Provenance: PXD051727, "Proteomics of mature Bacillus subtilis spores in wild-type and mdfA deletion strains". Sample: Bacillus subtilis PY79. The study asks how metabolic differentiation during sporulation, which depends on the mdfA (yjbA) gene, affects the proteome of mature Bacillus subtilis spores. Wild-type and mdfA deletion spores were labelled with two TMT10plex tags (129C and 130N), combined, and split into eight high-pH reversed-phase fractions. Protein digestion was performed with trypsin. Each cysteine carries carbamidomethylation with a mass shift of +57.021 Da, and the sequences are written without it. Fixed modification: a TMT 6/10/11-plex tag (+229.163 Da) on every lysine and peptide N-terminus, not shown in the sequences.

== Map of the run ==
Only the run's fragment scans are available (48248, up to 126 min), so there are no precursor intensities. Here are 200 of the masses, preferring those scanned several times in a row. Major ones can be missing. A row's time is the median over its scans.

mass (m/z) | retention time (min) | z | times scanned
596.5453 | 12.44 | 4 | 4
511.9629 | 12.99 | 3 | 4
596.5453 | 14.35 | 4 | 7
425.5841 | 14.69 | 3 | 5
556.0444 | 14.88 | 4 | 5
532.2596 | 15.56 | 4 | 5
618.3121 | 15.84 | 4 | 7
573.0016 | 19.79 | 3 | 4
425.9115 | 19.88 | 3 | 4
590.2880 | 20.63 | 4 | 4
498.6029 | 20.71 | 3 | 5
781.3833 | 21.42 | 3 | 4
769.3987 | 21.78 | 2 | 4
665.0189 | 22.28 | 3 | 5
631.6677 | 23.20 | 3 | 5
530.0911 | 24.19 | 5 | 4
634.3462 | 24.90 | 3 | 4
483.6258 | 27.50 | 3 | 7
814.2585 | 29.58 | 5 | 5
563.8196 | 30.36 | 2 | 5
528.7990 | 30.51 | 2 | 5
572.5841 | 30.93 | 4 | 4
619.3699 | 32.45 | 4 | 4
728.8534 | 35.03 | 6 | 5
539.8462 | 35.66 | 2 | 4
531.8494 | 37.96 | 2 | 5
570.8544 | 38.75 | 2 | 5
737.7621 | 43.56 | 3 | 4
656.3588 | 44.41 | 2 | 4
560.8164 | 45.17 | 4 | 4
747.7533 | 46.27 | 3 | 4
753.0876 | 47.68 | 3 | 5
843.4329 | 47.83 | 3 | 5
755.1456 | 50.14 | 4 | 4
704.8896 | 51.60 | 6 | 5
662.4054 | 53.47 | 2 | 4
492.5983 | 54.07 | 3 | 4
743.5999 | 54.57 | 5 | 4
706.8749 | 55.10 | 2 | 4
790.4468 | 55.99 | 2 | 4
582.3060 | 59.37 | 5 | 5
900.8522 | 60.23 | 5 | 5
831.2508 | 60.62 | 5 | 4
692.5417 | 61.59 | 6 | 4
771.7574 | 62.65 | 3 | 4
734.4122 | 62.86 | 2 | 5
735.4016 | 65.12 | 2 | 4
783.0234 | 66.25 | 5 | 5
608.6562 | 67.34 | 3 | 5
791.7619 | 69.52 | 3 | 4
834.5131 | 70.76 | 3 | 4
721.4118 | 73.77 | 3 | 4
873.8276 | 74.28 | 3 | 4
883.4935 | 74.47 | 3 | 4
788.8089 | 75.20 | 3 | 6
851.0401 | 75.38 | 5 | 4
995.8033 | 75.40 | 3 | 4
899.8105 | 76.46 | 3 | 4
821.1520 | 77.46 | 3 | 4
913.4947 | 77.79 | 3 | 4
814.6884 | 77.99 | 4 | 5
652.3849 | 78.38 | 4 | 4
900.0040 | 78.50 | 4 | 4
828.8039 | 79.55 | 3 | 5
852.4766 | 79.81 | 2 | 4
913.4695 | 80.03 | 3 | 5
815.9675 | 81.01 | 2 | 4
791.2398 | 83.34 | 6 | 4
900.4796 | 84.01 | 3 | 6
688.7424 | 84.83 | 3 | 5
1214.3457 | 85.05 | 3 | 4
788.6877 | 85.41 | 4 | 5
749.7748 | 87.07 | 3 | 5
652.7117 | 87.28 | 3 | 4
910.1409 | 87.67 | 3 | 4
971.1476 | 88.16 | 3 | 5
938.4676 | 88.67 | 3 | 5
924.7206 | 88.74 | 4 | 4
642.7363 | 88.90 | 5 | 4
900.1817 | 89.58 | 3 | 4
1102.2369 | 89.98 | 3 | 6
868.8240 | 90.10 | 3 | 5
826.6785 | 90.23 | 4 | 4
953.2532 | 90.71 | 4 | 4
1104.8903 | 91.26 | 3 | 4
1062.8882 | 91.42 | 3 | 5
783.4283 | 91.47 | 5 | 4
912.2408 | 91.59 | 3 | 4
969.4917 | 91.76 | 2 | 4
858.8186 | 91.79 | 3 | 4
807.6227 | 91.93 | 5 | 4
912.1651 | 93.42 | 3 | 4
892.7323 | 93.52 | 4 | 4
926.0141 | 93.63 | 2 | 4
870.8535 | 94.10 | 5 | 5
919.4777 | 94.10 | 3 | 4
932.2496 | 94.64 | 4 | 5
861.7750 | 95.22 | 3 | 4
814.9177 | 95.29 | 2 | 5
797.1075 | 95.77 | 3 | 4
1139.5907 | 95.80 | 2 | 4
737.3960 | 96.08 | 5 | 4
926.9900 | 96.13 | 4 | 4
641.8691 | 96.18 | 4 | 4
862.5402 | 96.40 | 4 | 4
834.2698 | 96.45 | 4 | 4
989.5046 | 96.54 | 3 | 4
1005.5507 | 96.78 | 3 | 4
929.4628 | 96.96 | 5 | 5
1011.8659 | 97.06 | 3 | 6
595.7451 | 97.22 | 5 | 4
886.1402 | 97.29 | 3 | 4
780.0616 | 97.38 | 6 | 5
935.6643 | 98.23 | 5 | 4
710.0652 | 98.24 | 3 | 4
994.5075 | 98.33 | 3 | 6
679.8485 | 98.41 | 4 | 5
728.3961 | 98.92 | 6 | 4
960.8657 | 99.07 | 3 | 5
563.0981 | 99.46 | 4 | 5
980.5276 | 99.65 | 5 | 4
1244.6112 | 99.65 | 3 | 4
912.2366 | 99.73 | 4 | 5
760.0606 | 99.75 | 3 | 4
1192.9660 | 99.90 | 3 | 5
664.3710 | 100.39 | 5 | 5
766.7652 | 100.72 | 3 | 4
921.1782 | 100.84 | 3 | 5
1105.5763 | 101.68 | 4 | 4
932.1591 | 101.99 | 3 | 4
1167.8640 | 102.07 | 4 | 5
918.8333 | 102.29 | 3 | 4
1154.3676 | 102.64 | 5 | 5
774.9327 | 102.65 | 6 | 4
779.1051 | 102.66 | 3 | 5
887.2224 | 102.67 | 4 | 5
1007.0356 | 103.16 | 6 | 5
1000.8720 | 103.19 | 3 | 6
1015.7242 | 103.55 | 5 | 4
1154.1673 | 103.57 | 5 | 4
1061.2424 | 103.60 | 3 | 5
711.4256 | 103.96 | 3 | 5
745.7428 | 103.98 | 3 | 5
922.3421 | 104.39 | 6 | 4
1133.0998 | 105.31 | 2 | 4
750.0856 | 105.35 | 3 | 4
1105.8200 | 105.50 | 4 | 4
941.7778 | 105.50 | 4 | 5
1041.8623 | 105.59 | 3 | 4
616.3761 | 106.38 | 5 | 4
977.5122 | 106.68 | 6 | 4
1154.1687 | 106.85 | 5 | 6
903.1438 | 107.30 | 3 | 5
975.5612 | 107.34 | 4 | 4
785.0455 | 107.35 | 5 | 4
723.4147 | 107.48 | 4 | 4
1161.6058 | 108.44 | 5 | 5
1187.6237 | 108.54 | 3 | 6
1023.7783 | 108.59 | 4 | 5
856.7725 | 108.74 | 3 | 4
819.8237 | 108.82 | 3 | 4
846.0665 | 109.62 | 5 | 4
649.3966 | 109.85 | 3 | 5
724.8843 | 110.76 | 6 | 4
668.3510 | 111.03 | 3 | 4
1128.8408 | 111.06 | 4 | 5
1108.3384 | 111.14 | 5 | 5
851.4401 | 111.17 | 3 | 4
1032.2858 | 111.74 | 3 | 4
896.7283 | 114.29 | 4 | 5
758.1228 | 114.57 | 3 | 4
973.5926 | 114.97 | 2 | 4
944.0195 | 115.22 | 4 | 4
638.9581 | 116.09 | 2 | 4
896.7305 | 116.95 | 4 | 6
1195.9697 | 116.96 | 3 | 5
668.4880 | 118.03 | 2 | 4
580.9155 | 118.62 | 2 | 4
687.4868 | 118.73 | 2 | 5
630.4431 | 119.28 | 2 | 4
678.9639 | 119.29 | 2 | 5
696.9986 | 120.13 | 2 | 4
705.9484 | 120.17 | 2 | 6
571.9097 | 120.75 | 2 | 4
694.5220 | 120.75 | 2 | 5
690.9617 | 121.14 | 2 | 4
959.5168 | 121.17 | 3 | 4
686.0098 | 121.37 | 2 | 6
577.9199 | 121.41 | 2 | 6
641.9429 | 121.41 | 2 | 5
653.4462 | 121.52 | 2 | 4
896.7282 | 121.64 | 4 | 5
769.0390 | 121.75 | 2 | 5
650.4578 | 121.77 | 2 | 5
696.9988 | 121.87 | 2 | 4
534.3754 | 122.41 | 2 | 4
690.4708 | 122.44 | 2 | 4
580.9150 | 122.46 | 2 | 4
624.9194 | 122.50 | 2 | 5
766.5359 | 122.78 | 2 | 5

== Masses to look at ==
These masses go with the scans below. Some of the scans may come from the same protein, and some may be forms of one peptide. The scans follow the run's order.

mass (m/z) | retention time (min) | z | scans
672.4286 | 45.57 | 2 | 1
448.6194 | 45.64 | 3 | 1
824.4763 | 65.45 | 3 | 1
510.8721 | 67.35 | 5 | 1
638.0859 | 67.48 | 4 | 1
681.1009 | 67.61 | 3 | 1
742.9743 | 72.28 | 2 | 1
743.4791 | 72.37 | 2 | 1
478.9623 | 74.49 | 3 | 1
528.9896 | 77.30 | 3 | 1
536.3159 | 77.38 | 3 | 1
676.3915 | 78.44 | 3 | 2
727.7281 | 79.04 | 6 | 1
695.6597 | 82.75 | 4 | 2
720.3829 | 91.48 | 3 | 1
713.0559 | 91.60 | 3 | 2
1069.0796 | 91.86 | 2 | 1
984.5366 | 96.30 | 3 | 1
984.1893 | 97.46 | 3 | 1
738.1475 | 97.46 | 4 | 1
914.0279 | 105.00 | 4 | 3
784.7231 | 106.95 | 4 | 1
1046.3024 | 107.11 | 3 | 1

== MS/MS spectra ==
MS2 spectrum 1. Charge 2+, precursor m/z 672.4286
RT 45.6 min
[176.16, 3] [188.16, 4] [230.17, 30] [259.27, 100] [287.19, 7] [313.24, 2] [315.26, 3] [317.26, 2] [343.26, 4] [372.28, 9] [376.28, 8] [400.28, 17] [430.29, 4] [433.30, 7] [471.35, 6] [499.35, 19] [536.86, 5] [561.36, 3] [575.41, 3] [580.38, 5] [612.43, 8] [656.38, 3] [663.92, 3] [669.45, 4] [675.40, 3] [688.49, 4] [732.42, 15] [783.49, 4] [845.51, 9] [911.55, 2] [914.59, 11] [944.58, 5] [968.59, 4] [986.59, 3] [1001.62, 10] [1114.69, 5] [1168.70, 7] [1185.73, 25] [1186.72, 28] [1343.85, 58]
Likeliest peptide: GLVIGNQGK, good
From: Probable 3-hydroxyacyl-CoA dehydrogenase (fadN, O32178)
Assignments: 1343.85: p+; 230.17: cleaved tag; 499.35: b3+; 400.28: b2+; 732.42: y5+; 845.51: y6+; 372.28: a2+; 612.43: b4+; 376.28: y1+; 287.19: b1+; 433.30: y2+; 471.35: a3+; 944.58: y7+; 783.49: b6+; 669.45: b5+; 561.36: y3+; 675.40: y4+; 663.92: p-NH3++; 911.55: b7+

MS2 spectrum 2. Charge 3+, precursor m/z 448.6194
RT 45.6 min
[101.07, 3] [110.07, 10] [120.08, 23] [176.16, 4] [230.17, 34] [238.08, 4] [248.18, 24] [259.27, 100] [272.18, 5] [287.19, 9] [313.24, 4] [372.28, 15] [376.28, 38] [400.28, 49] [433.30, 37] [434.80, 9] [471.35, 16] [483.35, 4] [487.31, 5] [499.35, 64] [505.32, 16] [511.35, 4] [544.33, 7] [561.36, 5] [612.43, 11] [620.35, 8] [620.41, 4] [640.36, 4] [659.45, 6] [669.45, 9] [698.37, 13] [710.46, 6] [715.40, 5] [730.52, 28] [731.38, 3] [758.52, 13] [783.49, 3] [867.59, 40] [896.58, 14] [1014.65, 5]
The same neutral mass as scan 1, at another charge and at about the same time. The peaks in common include that scan's b2+, b3+, b4+, b5+, b6+, y1+, y2+ and y3+.
Likeliest peptide: GLVIGNQGK, firm
From: Probable 3-hydroxyacyl-CoA dehydrogenase (fadN, O32178)
Assignments: 499.35: b3+; 400.28: b2+; 376.28: y1+; 433.30: y2+; 230.17: cleaved tag; 471.35: a3+; 372.28: a2+; 612.43: b4+; 287.19: b1+; 669.45: b5+; 544.33: y3-NH3+; 561.36: y3+; 715.40: y5-NH3+; 101.07: imm Q; 783.49: b6+

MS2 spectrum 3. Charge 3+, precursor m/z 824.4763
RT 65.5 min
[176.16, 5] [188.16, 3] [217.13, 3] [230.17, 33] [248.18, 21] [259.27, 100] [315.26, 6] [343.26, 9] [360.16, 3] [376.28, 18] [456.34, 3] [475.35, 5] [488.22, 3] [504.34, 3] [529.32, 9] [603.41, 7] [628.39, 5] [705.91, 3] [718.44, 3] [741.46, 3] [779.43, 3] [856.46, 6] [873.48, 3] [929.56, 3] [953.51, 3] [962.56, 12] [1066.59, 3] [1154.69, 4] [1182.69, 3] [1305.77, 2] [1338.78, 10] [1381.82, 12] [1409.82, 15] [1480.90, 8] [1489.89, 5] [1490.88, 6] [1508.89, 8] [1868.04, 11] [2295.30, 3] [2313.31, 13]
Likeliest peptide: QSGQSRPLVVGAVPFDQVK isolated at M+1, firm
From: Isochorismate synthase DhbC (dhbC, P45744)
Assignments: 230.17: cleaved tag; 376.28: y1+; 1409.82: b12+; 962.56: y6+; 1381.82: a12+; 1868.04: b16+; 1338.78: b11+; 1480.90: a13+; 1508.89: b13+; 603.41: y3+; 1490.88: b13-H2O+; 856.46: b6-NH3+; 475.35: y2+; 1154.69: a9+; 360.16: int. PFD; 953.51: b7-NH3+; 1182.69: b9+; 1066.59: b8-NH3+; 488.22: int. PFDQ; 873.48: b6+; 718.44: y4+

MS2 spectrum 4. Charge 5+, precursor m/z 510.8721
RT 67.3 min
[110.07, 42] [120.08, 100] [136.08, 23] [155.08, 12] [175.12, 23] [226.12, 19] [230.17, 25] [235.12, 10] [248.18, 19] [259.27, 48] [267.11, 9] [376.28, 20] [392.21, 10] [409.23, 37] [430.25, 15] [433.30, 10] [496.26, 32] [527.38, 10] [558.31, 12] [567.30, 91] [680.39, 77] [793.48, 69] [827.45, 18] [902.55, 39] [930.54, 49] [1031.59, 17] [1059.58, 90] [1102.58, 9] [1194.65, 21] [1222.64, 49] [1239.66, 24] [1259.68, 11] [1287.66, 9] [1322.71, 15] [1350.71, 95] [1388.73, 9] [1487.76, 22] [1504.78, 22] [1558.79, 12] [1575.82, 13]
Likeliest peptide: AEHLLHEYQPGAFFLASPHR isolated at M+1, firm
From: Isochorismate synthase DhbC (dhbC, P45744)
Assignments: 120.08: imm F; 1350.71: b9+; 567.30: b3+; 1059.58: b7+; 680.39: b4+; 793.48: b5+; 1222.64: b8+; 930.54: b6+; 110.07: imm H; 902.55: a6+; 409.23: y3+; 496.26: y4+; 230.17: cleaved tag; 175.12: y1+; 136.08: imm Y; 1504.78: b11+; 1487.76: b11-NH3+; 1194.65: a8+; 226.12: int. QP; 827.45: y7+; 1031.59: a7+; 430.25: b2+; 1322.71: a9+; 1575.82: b12+; 1558.79: b12-NH3+; 155.08: int. PG; 392.21: y3-NH3+; 235.12: int. PH; 267.11: int. EH; 1102.58: y10+

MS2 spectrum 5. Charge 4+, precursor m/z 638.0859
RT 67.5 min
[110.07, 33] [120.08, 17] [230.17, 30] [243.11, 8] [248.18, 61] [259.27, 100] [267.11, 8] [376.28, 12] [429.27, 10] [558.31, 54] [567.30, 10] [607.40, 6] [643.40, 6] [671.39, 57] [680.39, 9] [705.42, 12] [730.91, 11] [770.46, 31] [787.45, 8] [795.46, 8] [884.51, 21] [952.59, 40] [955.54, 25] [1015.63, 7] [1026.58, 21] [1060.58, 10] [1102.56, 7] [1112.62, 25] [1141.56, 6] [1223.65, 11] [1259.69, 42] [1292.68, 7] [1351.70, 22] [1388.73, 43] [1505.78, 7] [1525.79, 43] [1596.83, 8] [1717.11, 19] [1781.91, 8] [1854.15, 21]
Likeliest peptide: AEHLLHEYQPGAFFLASPHR, tentative
From: Isochorismate synthase DhbC (dhbC, P45744), if the peptide is right
Assignments: 110.07: imm H; 230.17: cleaved tag; 120.08: imm F; 567.30: b3+; 680.39: b4+; 1102.56: y10+

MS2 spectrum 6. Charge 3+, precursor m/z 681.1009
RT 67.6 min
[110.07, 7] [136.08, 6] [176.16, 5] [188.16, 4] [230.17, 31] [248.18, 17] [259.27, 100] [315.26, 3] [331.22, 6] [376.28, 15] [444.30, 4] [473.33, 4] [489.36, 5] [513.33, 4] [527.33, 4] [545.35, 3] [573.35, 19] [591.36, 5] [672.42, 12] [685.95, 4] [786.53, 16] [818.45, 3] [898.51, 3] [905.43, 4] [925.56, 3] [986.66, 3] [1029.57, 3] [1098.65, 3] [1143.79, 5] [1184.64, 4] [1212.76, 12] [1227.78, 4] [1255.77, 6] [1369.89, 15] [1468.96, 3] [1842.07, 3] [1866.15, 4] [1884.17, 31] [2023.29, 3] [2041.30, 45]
Likeliest peptide: TLEVPEKPSLIK, firm
From: Isochorismate synthase DhbC (dhbC, P45744)
Assignments: 2041.30: p+; 230.17: cleaved tag; 573.35: b3+; 786.53: y5+; 1369.89: y8+; 376.28: y1+; 672.42: b4+; 1255.77: b7+; 331.22: b1+; 1143.79: y6+; 489.36: y2+; 444.30: b2+; 1227.78: a7+; 1468.96: y9+; 545.35: a3+; 898.51: b6+

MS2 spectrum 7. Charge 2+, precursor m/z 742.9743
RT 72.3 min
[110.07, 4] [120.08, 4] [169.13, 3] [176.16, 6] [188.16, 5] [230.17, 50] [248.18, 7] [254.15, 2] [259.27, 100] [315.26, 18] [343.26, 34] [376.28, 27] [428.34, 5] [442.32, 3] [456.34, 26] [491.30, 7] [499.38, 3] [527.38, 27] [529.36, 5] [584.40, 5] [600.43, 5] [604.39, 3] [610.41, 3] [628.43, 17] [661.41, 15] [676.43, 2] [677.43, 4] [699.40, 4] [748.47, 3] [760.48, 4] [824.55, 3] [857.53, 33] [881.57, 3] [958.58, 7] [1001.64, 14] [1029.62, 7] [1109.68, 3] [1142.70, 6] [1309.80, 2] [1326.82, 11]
Likeliest peptide: LLATPVGLDK, firm
From: Molybdopterin molybdenumtransferase (moeA, O31703)
Assignments: 230.17: cleaved tag; 343.26: b1+; 857.53: y6+; 376.28: y1+; 527.38: b3+; 456.34: b2+; 315.26: a1+; 628.43: b4+; 661.41: y4+; 491.30: y2+; 958.58: y7+; 1029.62: y8+; 1142.70: y9+; 600.43: a4+; 428.34: a2+; 760.48: y5+; 1109.68: b9+; 610.41: b4-H2O+; 604.39: y3+; 499.38: a3+; 824.55: b6+; 881.57: b7+; 254.15: int. PVG

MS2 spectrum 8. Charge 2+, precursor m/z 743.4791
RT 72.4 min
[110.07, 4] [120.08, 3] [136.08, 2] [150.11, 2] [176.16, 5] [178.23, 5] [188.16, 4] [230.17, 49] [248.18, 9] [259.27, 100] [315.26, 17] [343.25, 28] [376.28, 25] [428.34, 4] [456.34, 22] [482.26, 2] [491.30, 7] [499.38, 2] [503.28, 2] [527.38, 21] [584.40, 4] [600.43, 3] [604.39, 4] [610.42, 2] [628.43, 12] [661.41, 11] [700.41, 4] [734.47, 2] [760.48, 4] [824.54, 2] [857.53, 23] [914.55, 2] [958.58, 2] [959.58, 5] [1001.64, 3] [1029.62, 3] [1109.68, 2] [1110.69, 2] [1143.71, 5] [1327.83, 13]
Likeliest peptide: LLATPVGLDK isolated at M+1, firm
From: Molybdopterin molybdenumtransferase (moeA, O31703)
Assignments: 230.17: cleaved tag; 343.25: b1+; 376.28: y1+; 857.53: y6+; 456.34: b2+; 527.38: b3+; 315.26: a1+; 628.43: b4+; 661.41: y4+; 491.30: y2+; 959.58: y7+ isotope; 428.34: a2+; 604.39: y3+; 760.48: y5+; 1029.62: y8+; 600.43: a4+; 499.38: a3+; 610.42: b4-H2O+; 1110.69: b9+ isotope; 1109.68: b9+; 958.58: y7+; 824.54: b6+; 482.26: int. PVGLD

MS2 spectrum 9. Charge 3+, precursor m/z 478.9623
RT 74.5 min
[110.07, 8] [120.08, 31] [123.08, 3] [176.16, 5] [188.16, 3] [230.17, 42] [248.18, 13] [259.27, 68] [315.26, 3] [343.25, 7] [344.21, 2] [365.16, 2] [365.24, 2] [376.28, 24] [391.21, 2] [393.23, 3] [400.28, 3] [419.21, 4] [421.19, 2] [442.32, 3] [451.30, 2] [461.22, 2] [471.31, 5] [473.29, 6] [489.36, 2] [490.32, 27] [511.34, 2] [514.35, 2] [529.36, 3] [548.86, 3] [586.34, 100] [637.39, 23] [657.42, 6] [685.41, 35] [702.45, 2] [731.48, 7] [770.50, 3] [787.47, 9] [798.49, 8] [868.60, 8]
Likeliest peptide: LGADVLFNK, firm
From: Molybdopterin molybdenumtransferase (moeA, O31703)
Assignments: 586.34: b4+; 230.17: cleaved tag; 685.41: b5+; 120.08: imm F; 490.32: y2+; 376.28: y1+; 637.39: y3+; 798.49: b6+; 343.25: b1+; 473.29: p-NH3+++; 657.42: a5+; 471.31: b3+; 770.50: a6+; 315.26: a1+; 400.28: b2+

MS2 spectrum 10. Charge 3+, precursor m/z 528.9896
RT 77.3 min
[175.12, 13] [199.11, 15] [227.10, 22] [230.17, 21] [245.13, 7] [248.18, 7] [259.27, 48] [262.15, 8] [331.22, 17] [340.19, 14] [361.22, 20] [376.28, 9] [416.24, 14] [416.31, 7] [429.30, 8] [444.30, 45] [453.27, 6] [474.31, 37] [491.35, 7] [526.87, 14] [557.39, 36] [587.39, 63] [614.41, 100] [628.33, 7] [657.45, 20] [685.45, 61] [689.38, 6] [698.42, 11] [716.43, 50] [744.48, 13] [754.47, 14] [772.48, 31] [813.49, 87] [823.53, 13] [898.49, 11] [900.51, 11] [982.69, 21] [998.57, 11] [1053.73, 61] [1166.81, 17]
Likeliest peptide: TLLGASPELLVSR, firm
From: Isochorismate synthase DhbC (dhbC, P45744)
Assignments: 614.41: b4+; 813.49: y7+; 587.39: y5+; 685.45: b5+; 716.43: y6+; 444.30: b2+; 474.31: y4+; 557.39: b3+; 772.48: b6+; 227.10: int. PE; 230.17: cleaved tag; 657.45: a5+; 361.22: y3+; 331.22: b1+; 199.11: int. PE-CO; 754.47: b6-H2O+; 340.19: int. PEL; 175.12: y1+; 744.48: a6+; 998.57: b8+; 900.51: y8+; 698.42: y6-H2O+; 262.15: y2+; 416.31: a2+; 245.13: y2-NH3+; 453.27: int. PELL

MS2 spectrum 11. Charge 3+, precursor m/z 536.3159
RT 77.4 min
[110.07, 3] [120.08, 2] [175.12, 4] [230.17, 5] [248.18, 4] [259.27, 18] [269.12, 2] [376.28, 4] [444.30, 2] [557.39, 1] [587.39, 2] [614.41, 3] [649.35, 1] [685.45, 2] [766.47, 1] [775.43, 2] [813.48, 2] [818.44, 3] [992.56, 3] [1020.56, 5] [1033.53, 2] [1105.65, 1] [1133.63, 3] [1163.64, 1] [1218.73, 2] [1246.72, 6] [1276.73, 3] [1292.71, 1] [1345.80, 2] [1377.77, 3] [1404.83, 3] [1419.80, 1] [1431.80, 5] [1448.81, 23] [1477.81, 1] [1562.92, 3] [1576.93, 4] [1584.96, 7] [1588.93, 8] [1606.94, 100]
Against scan 10, the neutral mass is about 21.98 Da heavier. Recurring here: scan 10's b2+, b3+, b4+, b5+, y1+ and y5+. Shifted by that mass: that scan's b8+ to 1020.56.
Likeliest peptide: TLLGASPELLVSR with a sodium ion in place of a proton (+21.982 Da); the site is not settled, good
From: Isochorismate synthase DhbC (dhbC, P45744)
Assignments: 1606.94: p+; 1246.72: b10+; 230.17: cleaved tag; 1020.56: b8+; 175.12: y1+; 1276.73: y12+; 1133.63: b9+; 992.56: a8+; 614.41: b4+; 818.44: y7-NH3+; 587.39: y5+; 444.30: b2+; 685.45: b5+; 1218.73: a10+; 1345.80: b11+; 1033.53: y10-NH3+; 557.39: b3+; 1163.64: y11+; 1105.65: a9+

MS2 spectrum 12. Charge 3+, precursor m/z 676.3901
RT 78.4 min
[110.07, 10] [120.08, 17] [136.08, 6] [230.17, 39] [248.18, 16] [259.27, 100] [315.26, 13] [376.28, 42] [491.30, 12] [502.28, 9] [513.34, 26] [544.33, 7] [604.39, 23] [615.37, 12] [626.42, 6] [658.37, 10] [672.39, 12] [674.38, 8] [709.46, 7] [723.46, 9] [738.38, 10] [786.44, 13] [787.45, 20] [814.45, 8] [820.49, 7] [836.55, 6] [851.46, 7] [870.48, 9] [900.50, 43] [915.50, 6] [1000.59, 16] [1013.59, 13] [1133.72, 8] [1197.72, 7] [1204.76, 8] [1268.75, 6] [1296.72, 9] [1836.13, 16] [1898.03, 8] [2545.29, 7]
Likeliest peptide: SNAIGLDIIQM(+15.99)IHK, good
From: Probable 3-hydroxyacyl-CoA dehydrogenase (fadN, O32178)
Assignments: 900.50: b7+; 376.28: y1+; 230.17: cleaved tag; 513.34: y2+; 1013.59: b8+; 615.37: b4+; 672.39: b5+; 110.07: imm H; 502.28: b3+; 709.46: y4-CH4SO+; 626.42: y3+

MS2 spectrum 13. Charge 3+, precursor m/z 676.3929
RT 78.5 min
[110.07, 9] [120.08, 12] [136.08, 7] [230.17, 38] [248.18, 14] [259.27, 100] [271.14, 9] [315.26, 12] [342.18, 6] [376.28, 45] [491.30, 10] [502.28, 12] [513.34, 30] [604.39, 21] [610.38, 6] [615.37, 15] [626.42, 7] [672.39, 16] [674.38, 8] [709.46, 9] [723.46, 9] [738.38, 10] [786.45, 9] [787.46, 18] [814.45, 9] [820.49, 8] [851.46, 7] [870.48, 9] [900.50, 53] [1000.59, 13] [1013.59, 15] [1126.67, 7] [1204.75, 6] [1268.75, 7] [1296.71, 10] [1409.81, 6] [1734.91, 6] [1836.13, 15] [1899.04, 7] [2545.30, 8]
The same precursor as scan 12 and at about the same time. Recurring here: that scan's b3+, b4+, b5+, b7+, b8+, y1+, y2+ and y3+.
Likeliest peptide: SNAIGLDIIQM(+15.99)IHK, firm
From: Probable 3-hydroxyacyl-CoA dehydrogenase (fadN, O32178)
Assignments: 900.50: b7+; 376.28: y1+; 230.17: cleaved tag; 513.34: y2+; 672.39: b5+; 1013.59: b8+; 615.37: b4+; 502.28: b3+; 110.07: imm H; 709.46: y4-CH4SO+; 626.42: y3+; 1126.67: b9+

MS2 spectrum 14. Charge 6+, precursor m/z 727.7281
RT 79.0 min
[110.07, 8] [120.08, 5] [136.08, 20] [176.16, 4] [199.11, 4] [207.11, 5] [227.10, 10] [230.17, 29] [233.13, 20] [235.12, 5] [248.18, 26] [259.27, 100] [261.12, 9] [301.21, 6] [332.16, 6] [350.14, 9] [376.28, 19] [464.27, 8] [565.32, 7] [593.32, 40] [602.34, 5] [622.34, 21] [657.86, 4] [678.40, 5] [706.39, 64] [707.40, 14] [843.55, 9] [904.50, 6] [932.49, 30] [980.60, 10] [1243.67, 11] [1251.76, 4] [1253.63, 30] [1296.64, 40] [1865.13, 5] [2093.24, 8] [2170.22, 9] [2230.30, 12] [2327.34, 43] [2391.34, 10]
Likeliest peptide: IM(+15.99)TGAQIPEGADAVVMIELTQAFEENGKSFMSLK isolated at M+2, tentative or IM(+15.99)TGAQIPEGADAVVMIELTQAFEEN(+0.98)GKSFMSLK isolated at M+1, speculative
Deamidation and a 13C precursor both add about 1 Da.
From: Molybdopterin molybdenumtransferase (moeA, O31703), if the peptide is right
Assignments under the best match: 230.17: cleaved tag; 376.28: y1+; 1243.67: b10+; 678.40: y8++; 120.08: imm F

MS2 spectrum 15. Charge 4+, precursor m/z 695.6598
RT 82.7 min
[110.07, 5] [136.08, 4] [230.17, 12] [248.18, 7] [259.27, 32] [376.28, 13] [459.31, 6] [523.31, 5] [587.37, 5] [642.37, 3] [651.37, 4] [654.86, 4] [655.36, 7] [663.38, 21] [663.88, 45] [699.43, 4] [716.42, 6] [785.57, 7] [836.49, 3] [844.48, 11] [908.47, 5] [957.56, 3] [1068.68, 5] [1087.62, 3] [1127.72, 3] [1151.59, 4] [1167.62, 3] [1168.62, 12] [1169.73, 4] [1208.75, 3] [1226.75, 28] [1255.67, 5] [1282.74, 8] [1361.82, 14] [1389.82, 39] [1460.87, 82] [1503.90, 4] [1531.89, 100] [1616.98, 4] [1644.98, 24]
Likeliest peptide: VKVPGETGYAALLLGAEQM(+15.99)K isolated at M+1, firm
From: Probable 3-hydroxyacyl-CoA dehydrogenase (fadN, O32178)
Assignments: 1531.89: b11+; 1460.87: b10+; 1389.82: b9+; 1226.75: b8+; 1644.98: b12+; 1361.82: a9+; 376.28: y1+; 230.17: cleaved tag; 844.48: y6-CH4SO+; 785.57: b3+; 716.42: y4-CH4SO+; 459.31: y2-CH4SO+; 523.31: y2+; 908.47: y6+; 587.37: y3-CH4SO+; 1068.68: b6+; 136.08: imm Y; 651.37: y3+; 1169.73: b7+; 1503.90: a11+; 1616.98: a12+; 1208.75: b8-H2O+; 957.56: y7-CH4SO+

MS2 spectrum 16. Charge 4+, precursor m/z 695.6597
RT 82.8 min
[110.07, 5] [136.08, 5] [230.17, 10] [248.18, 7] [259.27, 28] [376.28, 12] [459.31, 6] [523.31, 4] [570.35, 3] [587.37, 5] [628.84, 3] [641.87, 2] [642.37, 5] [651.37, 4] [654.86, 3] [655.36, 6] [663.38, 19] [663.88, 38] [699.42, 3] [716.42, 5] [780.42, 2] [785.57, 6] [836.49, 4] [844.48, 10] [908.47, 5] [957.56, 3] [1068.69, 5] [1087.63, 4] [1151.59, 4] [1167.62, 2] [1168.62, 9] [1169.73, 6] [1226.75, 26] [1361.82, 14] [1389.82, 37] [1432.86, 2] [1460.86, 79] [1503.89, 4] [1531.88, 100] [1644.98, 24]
Likeliest peptide: VKVPGETGYAALLLGAEQM(+15.99)K isolated at M+1, firm
From: Probable 3-hydroxyacyl-CoA dehydrogenase (fadN, O32178)
Assignments: 1531.88: b11+; 1460.86: b10+; 1389.82: b9+; 1226.75: b8+; 1644.98: b12+; 1361.82: a9+; 376.28: y1+; 230.17: cleaved tag; 844.48: y6-CH4SO+; 785.57: b3+; 1169.73: b7+; 459.31: y2-CH4SO+; 908.47: y6+; 587.37: y3-CH4SO+; 716.42: y4-CH4SO+; 1068.69: b6+; 136.08: imm Y; 523.31: y2+; 651.37: y3+; 1503.89: a11+; 957.56: y7-CH4SO+; 1432.86: a10+; 780.42: y4+

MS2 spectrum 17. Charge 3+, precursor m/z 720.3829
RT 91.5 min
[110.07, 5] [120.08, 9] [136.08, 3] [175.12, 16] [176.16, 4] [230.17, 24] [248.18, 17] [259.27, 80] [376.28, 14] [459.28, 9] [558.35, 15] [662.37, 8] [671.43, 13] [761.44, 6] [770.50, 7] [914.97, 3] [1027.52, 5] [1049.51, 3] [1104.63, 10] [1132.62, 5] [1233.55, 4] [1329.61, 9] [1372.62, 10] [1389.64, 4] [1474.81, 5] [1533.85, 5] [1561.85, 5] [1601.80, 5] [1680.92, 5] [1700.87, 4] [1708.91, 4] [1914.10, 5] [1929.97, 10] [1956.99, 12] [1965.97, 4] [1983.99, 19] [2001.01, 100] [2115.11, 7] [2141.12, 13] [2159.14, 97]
Likeliest peptide: TQVLVPNELTQSFFER, carrying a sodium ion in place of a proton (+21.982 Da) at an undetermined site, good
From: Protein RibT (ribT, P17622)
Assignments: 2159.14: p+; 230.17: cleaved tag; 175.12: y1+; 558.35: b3+; 671.43: b4+; 1372.62: y11-NH3+; 1104.63: a8+; 120.08: imm F; 459.28: b2+; 770.50: b5+; 1601.80: y13+; 1027.52: y8+; 1680.92: a13+; 1561.85: b12+; 1533.85: a12+; 1132.62: b8+; 1474.81: b11+; 1389.64: y11+; 1700.87: y14+; 1708.91: b13+; 914.97: y15++

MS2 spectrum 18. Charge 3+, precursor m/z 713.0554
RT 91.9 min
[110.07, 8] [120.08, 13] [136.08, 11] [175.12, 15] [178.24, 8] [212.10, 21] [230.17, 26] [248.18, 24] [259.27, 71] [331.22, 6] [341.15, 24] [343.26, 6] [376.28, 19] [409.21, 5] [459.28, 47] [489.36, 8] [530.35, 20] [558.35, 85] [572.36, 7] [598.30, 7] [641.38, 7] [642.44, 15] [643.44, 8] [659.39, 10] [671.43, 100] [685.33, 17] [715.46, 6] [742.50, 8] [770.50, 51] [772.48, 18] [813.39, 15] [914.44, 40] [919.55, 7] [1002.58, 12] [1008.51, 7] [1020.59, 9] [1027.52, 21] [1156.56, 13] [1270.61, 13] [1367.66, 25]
Relative to scan 17, the neutral mass is about 21.98 Da lighter. The peaks in common include that scan's b2+, b3+, b4+, b5+, y1+ and y8+. Shifted by that mass: scan 17's y11+ to 1367.66.
Likeliest peptide: TQVLVPNELTQSFFER, firm
From: Protein RibT (ribT, P17622)
Assignments: 671.43: b4+; 558.35: b3+; 770.50: b5+; 459.28: b2+; 914.44: y7+; 230.17: cleaved tag; 1367.66: y11+; 341.15: int. PNE; 1027.52: y8+; 212.10: int. PN; 530.35: a3+; 685.33: y5+; 175.12: y1+; 813.39: y6+; 1156.56: y9+; 1270.61: y10+; 120.08: imm F; 742.50: a5+; 643.44: a4+; 598.30: y4+; 331.22: b1+

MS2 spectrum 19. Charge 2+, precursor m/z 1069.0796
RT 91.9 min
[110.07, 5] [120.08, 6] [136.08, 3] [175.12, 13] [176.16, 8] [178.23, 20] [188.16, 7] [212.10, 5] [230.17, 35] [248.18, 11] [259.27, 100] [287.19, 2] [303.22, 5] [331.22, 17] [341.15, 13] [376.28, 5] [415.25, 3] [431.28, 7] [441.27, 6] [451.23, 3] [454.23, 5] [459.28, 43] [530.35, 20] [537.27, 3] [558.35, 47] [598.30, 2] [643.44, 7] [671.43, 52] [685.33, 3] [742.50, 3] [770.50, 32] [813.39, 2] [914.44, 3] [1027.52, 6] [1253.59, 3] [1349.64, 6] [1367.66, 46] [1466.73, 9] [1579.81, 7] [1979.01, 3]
The same neutral mass as scan 18, in a different charge state and at about the same time. Recurring here: scan 18's b5+, y1+, y4+, y5+, y6+, y7+, y8+ and y11+.
Likeliest peptide: TQVLVPNELTQSFFER, firm
From: Protein RibT (ribT, P17622)
Assignments: 671.43: b4+; 558.35: b3+; 1367.66: y11+; 459.28: b2+; 230.17: cleaved tag; 770.50: b5+; 530.35: a3+; 331.22: b1+; 341.15: int. PNE; 175.12: y1+; 1466.73: y12+; 643.44: a4+; 431.28: a2+; 1579.81: y13+; 1027.52: y8+; 120.08: imm F; 1349.64: y11-H2O+; 441.27: b2-H2O+; 303.22: a1+; 212.10: int. PN; 454.23: int. PNEL; 451.23: y3+; 685.33: y5+; 742.50: a5+; 1253.59: y10-NH3+; 914.44: y7+; 813.39: y6+; 598.30: y4+

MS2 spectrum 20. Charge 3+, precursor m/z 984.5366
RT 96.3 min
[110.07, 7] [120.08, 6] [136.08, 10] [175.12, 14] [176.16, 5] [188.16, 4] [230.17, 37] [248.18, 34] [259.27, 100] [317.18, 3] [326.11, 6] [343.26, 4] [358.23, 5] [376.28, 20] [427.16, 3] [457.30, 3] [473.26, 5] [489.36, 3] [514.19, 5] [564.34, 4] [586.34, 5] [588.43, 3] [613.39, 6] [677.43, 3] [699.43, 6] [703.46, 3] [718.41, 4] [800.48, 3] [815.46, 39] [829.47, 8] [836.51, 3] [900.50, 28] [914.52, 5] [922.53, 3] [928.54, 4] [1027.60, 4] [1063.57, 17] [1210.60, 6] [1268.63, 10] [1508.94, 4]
Likeliest peptide: IQAASEAYM(+15.99)GLVESGVGLIPGGGGNK isolated at M+2, good
From: Probable 3-hydroxyacyl-CoA dehydrogenase (fadN, O32178)
Assignments: 815.46: y7+; 230.17: cleaved tag; 900.50: b7+; 376.28: y1+; 1063.57: b8+; 136.08: imm Y; 829.47: b6+; 1210.60: b9+; 613.39: b4+; 928.54: y8+; 343.26: b1+; 718.41: y6+

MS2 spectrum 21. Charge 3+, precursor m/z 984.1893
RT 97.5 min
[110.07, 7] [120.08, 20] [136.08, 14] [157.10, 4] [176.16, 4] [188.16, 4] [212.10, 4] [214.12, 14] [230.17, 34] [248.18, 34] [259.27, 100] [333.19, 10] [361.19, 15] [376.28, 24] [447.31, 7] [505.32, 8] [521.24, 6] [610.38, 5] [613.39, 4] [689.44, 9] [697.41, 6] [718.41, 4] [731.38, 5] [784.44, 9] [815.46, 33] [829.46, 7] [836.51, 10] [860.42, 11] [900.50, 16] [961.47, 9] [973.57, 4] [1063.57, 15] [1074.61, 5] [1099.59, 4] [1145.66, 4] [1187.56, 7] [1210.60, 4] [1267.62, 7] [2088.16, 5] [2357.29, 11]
Likeliest peptide: IQAASEAYM(+15.99)GLVESGVGLIPGGGGNK isolated at M+1, good
From: Probable 3-hydroxyacyl-CoA dehydrogenase (fadN, O32178)
Assignments: 230.17: cleaved tag; 815.46: y7+; 376.28: y1+; 900.50: b7+; 1063.57: b8+; 214.12: int. GVG; 136.08: imm Y; 829.46: b6+; 1267.62: b10+; 1210.60: b9+; 212.10: int. PGG; 613.39: b4+; 718.41: y6+
Likely interfering peptide: MCPIETPEGPNIGLINSLSSYAK, charge 3, m/z 983.85; its peaks: 447.31: y2+; 521.24: b2+; 610.38: y3+; 697.41: y4+; 731.38: b4+; 784.44: y5+; 860.42: b5+; 961.47: b6+; 1187.56: b8+

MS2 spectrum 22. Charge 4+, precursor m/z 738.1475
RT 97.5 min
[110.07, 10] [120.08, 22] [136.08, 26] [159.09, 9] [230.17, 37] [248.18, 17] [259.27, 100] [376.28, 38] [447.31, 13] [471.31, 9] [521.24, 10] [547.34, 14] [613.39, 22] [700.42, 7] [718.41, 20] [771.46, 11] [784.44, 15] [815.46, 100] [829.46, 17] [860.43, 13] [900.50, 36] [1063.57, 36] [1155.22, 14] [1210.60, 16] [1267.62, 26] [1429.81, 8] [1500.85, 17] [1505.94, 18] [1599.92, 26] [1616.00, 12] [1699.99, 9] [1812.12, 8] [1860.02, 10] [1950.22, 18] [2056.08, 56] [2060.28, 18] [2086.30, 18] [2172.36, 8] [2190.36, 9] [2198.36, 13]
Likeliest peptide: IQAASEAYM(+15.99)GLVESGVGLIPGGGGNK, good
From: Probable 3-hydroxyacyl-CoA dehydrogenase (fadN, O32178)
Assignments: 815.46: y7+; 376.28: y1+; 230.17: cleaved tag; 1063.57: b8+; 900.50: b7+; 136.08: imm Y; 1267.62: b10+; 613.39: b4+; 718.41: y6+; 829.46: b6+; 1210.60: b9+; 547.34: y3+; 471.31: b2+; 700.42: b5+

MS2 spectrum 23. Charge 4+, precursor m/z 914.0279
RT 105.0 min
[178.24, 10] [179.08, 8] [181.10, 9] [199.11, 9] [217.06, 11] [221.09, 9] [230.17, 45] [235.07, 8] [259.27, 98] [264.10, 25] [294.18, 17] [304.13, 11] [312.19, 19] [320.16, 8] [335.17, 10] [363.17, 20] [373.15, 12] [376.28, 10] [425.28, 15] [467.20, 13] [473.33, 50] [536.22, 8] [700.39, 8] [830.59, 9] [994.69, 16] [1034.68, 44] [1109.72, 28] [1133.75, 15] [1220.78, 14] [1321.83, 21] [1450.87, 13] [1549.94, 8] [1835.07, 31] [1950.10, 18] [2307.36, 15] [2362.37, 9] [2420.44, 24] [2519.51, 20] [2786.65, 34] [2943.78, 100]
Likeliest peptide: no peptide assigned

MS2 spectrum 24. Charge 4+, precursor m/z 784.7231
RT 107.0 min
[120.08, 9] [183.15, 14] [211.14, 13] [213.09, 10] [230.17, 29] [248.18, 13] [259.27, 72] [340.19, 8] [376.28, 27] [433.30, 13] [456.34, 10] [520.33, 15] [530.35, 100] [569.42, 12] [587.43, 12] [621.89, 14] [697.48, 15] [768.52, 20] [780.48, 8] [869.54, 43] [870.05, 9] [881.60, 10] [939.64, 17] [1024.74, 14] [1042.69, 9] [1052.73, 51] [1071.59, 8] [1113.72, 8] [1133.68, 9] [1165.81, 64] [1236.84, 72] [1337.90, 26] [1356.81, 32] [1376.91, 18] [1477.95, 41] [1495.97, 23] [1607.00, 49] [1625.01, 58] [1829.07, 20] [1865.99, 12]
Likeliest peptide: KPVVGIIATGTELLNVSDPLEPGK isolated at M+1, firm
From: Molybdopterin molybdenumtransferase (moeA, O31703)
Assignments: 530.35: y3+; 1236.84: b8+; 1165.81: b7+; 1625.01: b12+; 1052.73: b6+; 1607.00: b12-H2O+; 869.54: y6+; 1477.95: b11-H2O+; 230.17: cleaved tag; 376.28: y1+; 1337.90: b9+; 1495.97: b11+; 1376.91: b10-H2O+; 939.64: b5+; 1024.74: a6+; 183.15: int. PL-CO; 211.14: int. PL; 433.30: y2+; 587.43: b1+; 213.09: int. DP; 1133.68: b18++; 1071.59: y8+; 340.19: int. PLE

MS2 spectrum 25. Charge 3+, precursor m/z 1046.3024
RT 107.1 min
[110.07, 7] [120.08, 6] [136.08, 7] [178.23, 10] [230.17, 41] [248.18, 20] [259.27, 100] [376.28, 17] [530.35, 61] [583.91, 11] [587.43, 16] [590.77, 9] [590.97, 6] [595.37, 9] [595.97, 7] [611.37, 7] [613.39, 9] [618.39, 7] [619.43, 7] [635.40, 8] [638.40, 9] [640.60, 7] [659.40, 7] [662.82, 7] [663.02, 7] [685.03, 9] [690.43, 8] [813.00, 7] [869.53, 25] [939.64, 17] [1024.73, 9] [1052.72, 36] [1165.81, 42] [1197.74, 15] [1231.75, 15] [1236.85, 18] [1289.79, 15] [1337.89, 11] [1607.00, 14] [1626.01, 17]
Likeliest peptide: KPVVGIIATGTELLNVSDPLEPGK isolated at M+2, good
From: Molybdopterin molybdenumtransferase (moeA, O31703)
Assignments: 530.35: y3+; 1165.81: b7+; 230.17: cleaved tag; 1052.72: b6+; 869.53: y6+; 1236.85: b8+; 939.64: b5+; 376.28: y1+; 587.43: b1+; 1607.00: b12-H2O+; 1337.89: b9+; 1024.73: a6+; 659.40: y4+; 813.00: b12++

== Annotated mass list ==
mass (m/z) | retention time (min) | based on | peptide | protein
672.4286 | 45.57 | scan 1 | GLVIGNQGK | fadN
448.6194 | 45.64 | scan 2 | GLVIGNQGK | fadN
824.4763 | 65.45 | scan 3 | QSGQSRPLVVGAVPFDQVK isolated at M+1 | dhbC
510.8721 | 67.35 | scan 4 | AEHLLHEYQPGAFFLASPHR isolated at M+1 | dhbC
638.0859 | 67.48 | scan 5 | AEHLLHEYQPGAFFLASPHR (uncertain) | dhbC, if the peptide is right
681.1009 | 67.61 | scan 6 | TLEVPEKPSLIK | dhbC
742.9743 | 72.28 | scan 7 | LLATPVGLDK | moeA
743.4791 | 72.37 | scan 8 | LLATPVGLDK isolated at M+1 | moeA
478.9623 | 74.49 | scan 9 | LGADVLFNK | moeA
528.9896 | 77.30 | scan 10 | TLLGASPELLVSR | dhbC
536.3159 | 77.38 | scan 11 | TLLGASPELLVSR and a sodium ion in place of a proton (+21.982 Da), position not fixed by the fragments | dhbC
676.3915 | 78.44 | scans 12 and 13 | SNAIGLDIIQM(+15.99)IHK | fadN
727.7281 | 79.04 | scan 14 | IM(+15.99)TGAQIPEGADAVVMIELTQAFEENGKSFMSLK isolated at M+2 (only a guess) | moeA, if the peptide is right
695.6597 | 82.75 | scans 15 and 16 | VKVPGETGYAALLLGAEQM(+15.99)K isolated at M+1 | fadN
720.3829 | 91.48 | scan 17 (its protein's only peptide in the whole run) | TQVLVPNELTQSFFER with a sodium ion in place of a proton (+21.982 Da); the site is not settled | ribT (rests on one peptide)
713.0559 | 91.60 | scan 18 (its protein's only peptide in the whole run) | TQVLVPNELTQSFFER | ribT (rests on one peptide)
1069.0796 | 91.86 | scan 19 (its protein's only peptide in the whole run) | TQVLVPNELTQSFFER | ribT (rests on one peptide)
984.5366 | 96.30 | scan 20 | IQAASEAYM(+15.99)GLVESGVGLIPGGGGNK isolated at M+2 | fadN
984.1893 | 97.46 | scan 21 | IQAASEAYM(+15.99)GLVESGVGLIPGGGGNK isolated at M+1 | fadN
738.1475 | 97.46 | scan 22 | IQAASEAYM(+15.99)GLVESGVGLIPGGGGNK | fadN
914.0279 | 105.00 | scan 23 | unassigned | -
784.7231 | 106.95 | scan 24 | KPVVGIIATGTELLNVSDPLEPGK isolated at M+1 | moeA
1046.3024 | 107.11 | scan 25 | KPVVGIIATGTELLNVSDPLEPGK isolated at M+2 | moeA

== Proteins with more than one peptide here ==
- Scans 1, 2, 12, 13, 15, 16, 20, 21 and 22: 4 peptides of Probable 3-hydroxyacyl-CoA dehydrogenase (fadN, O32178). These scans cover residues 499-512, 523-531, 597-622 and 701-720 of its 789 residues.
- Scans 3, 4, 6, 10 and 11: 4 peptides of Isochorismate synthase DhbC (dhbC, P45744). These scans cover residues 12-31, 67-85, 194-206 and 263-274 of its 398 residues. Scan 5 may belong here too.
- Scans 7, 8, 9, 24 and 25: 3 peptides of Molybdopterin molybdenumtransferase (moeA, O31703). These scans cover residues 185-208, 276-284 and 368-377 of its 430 residues. Scan 14 may belong here too.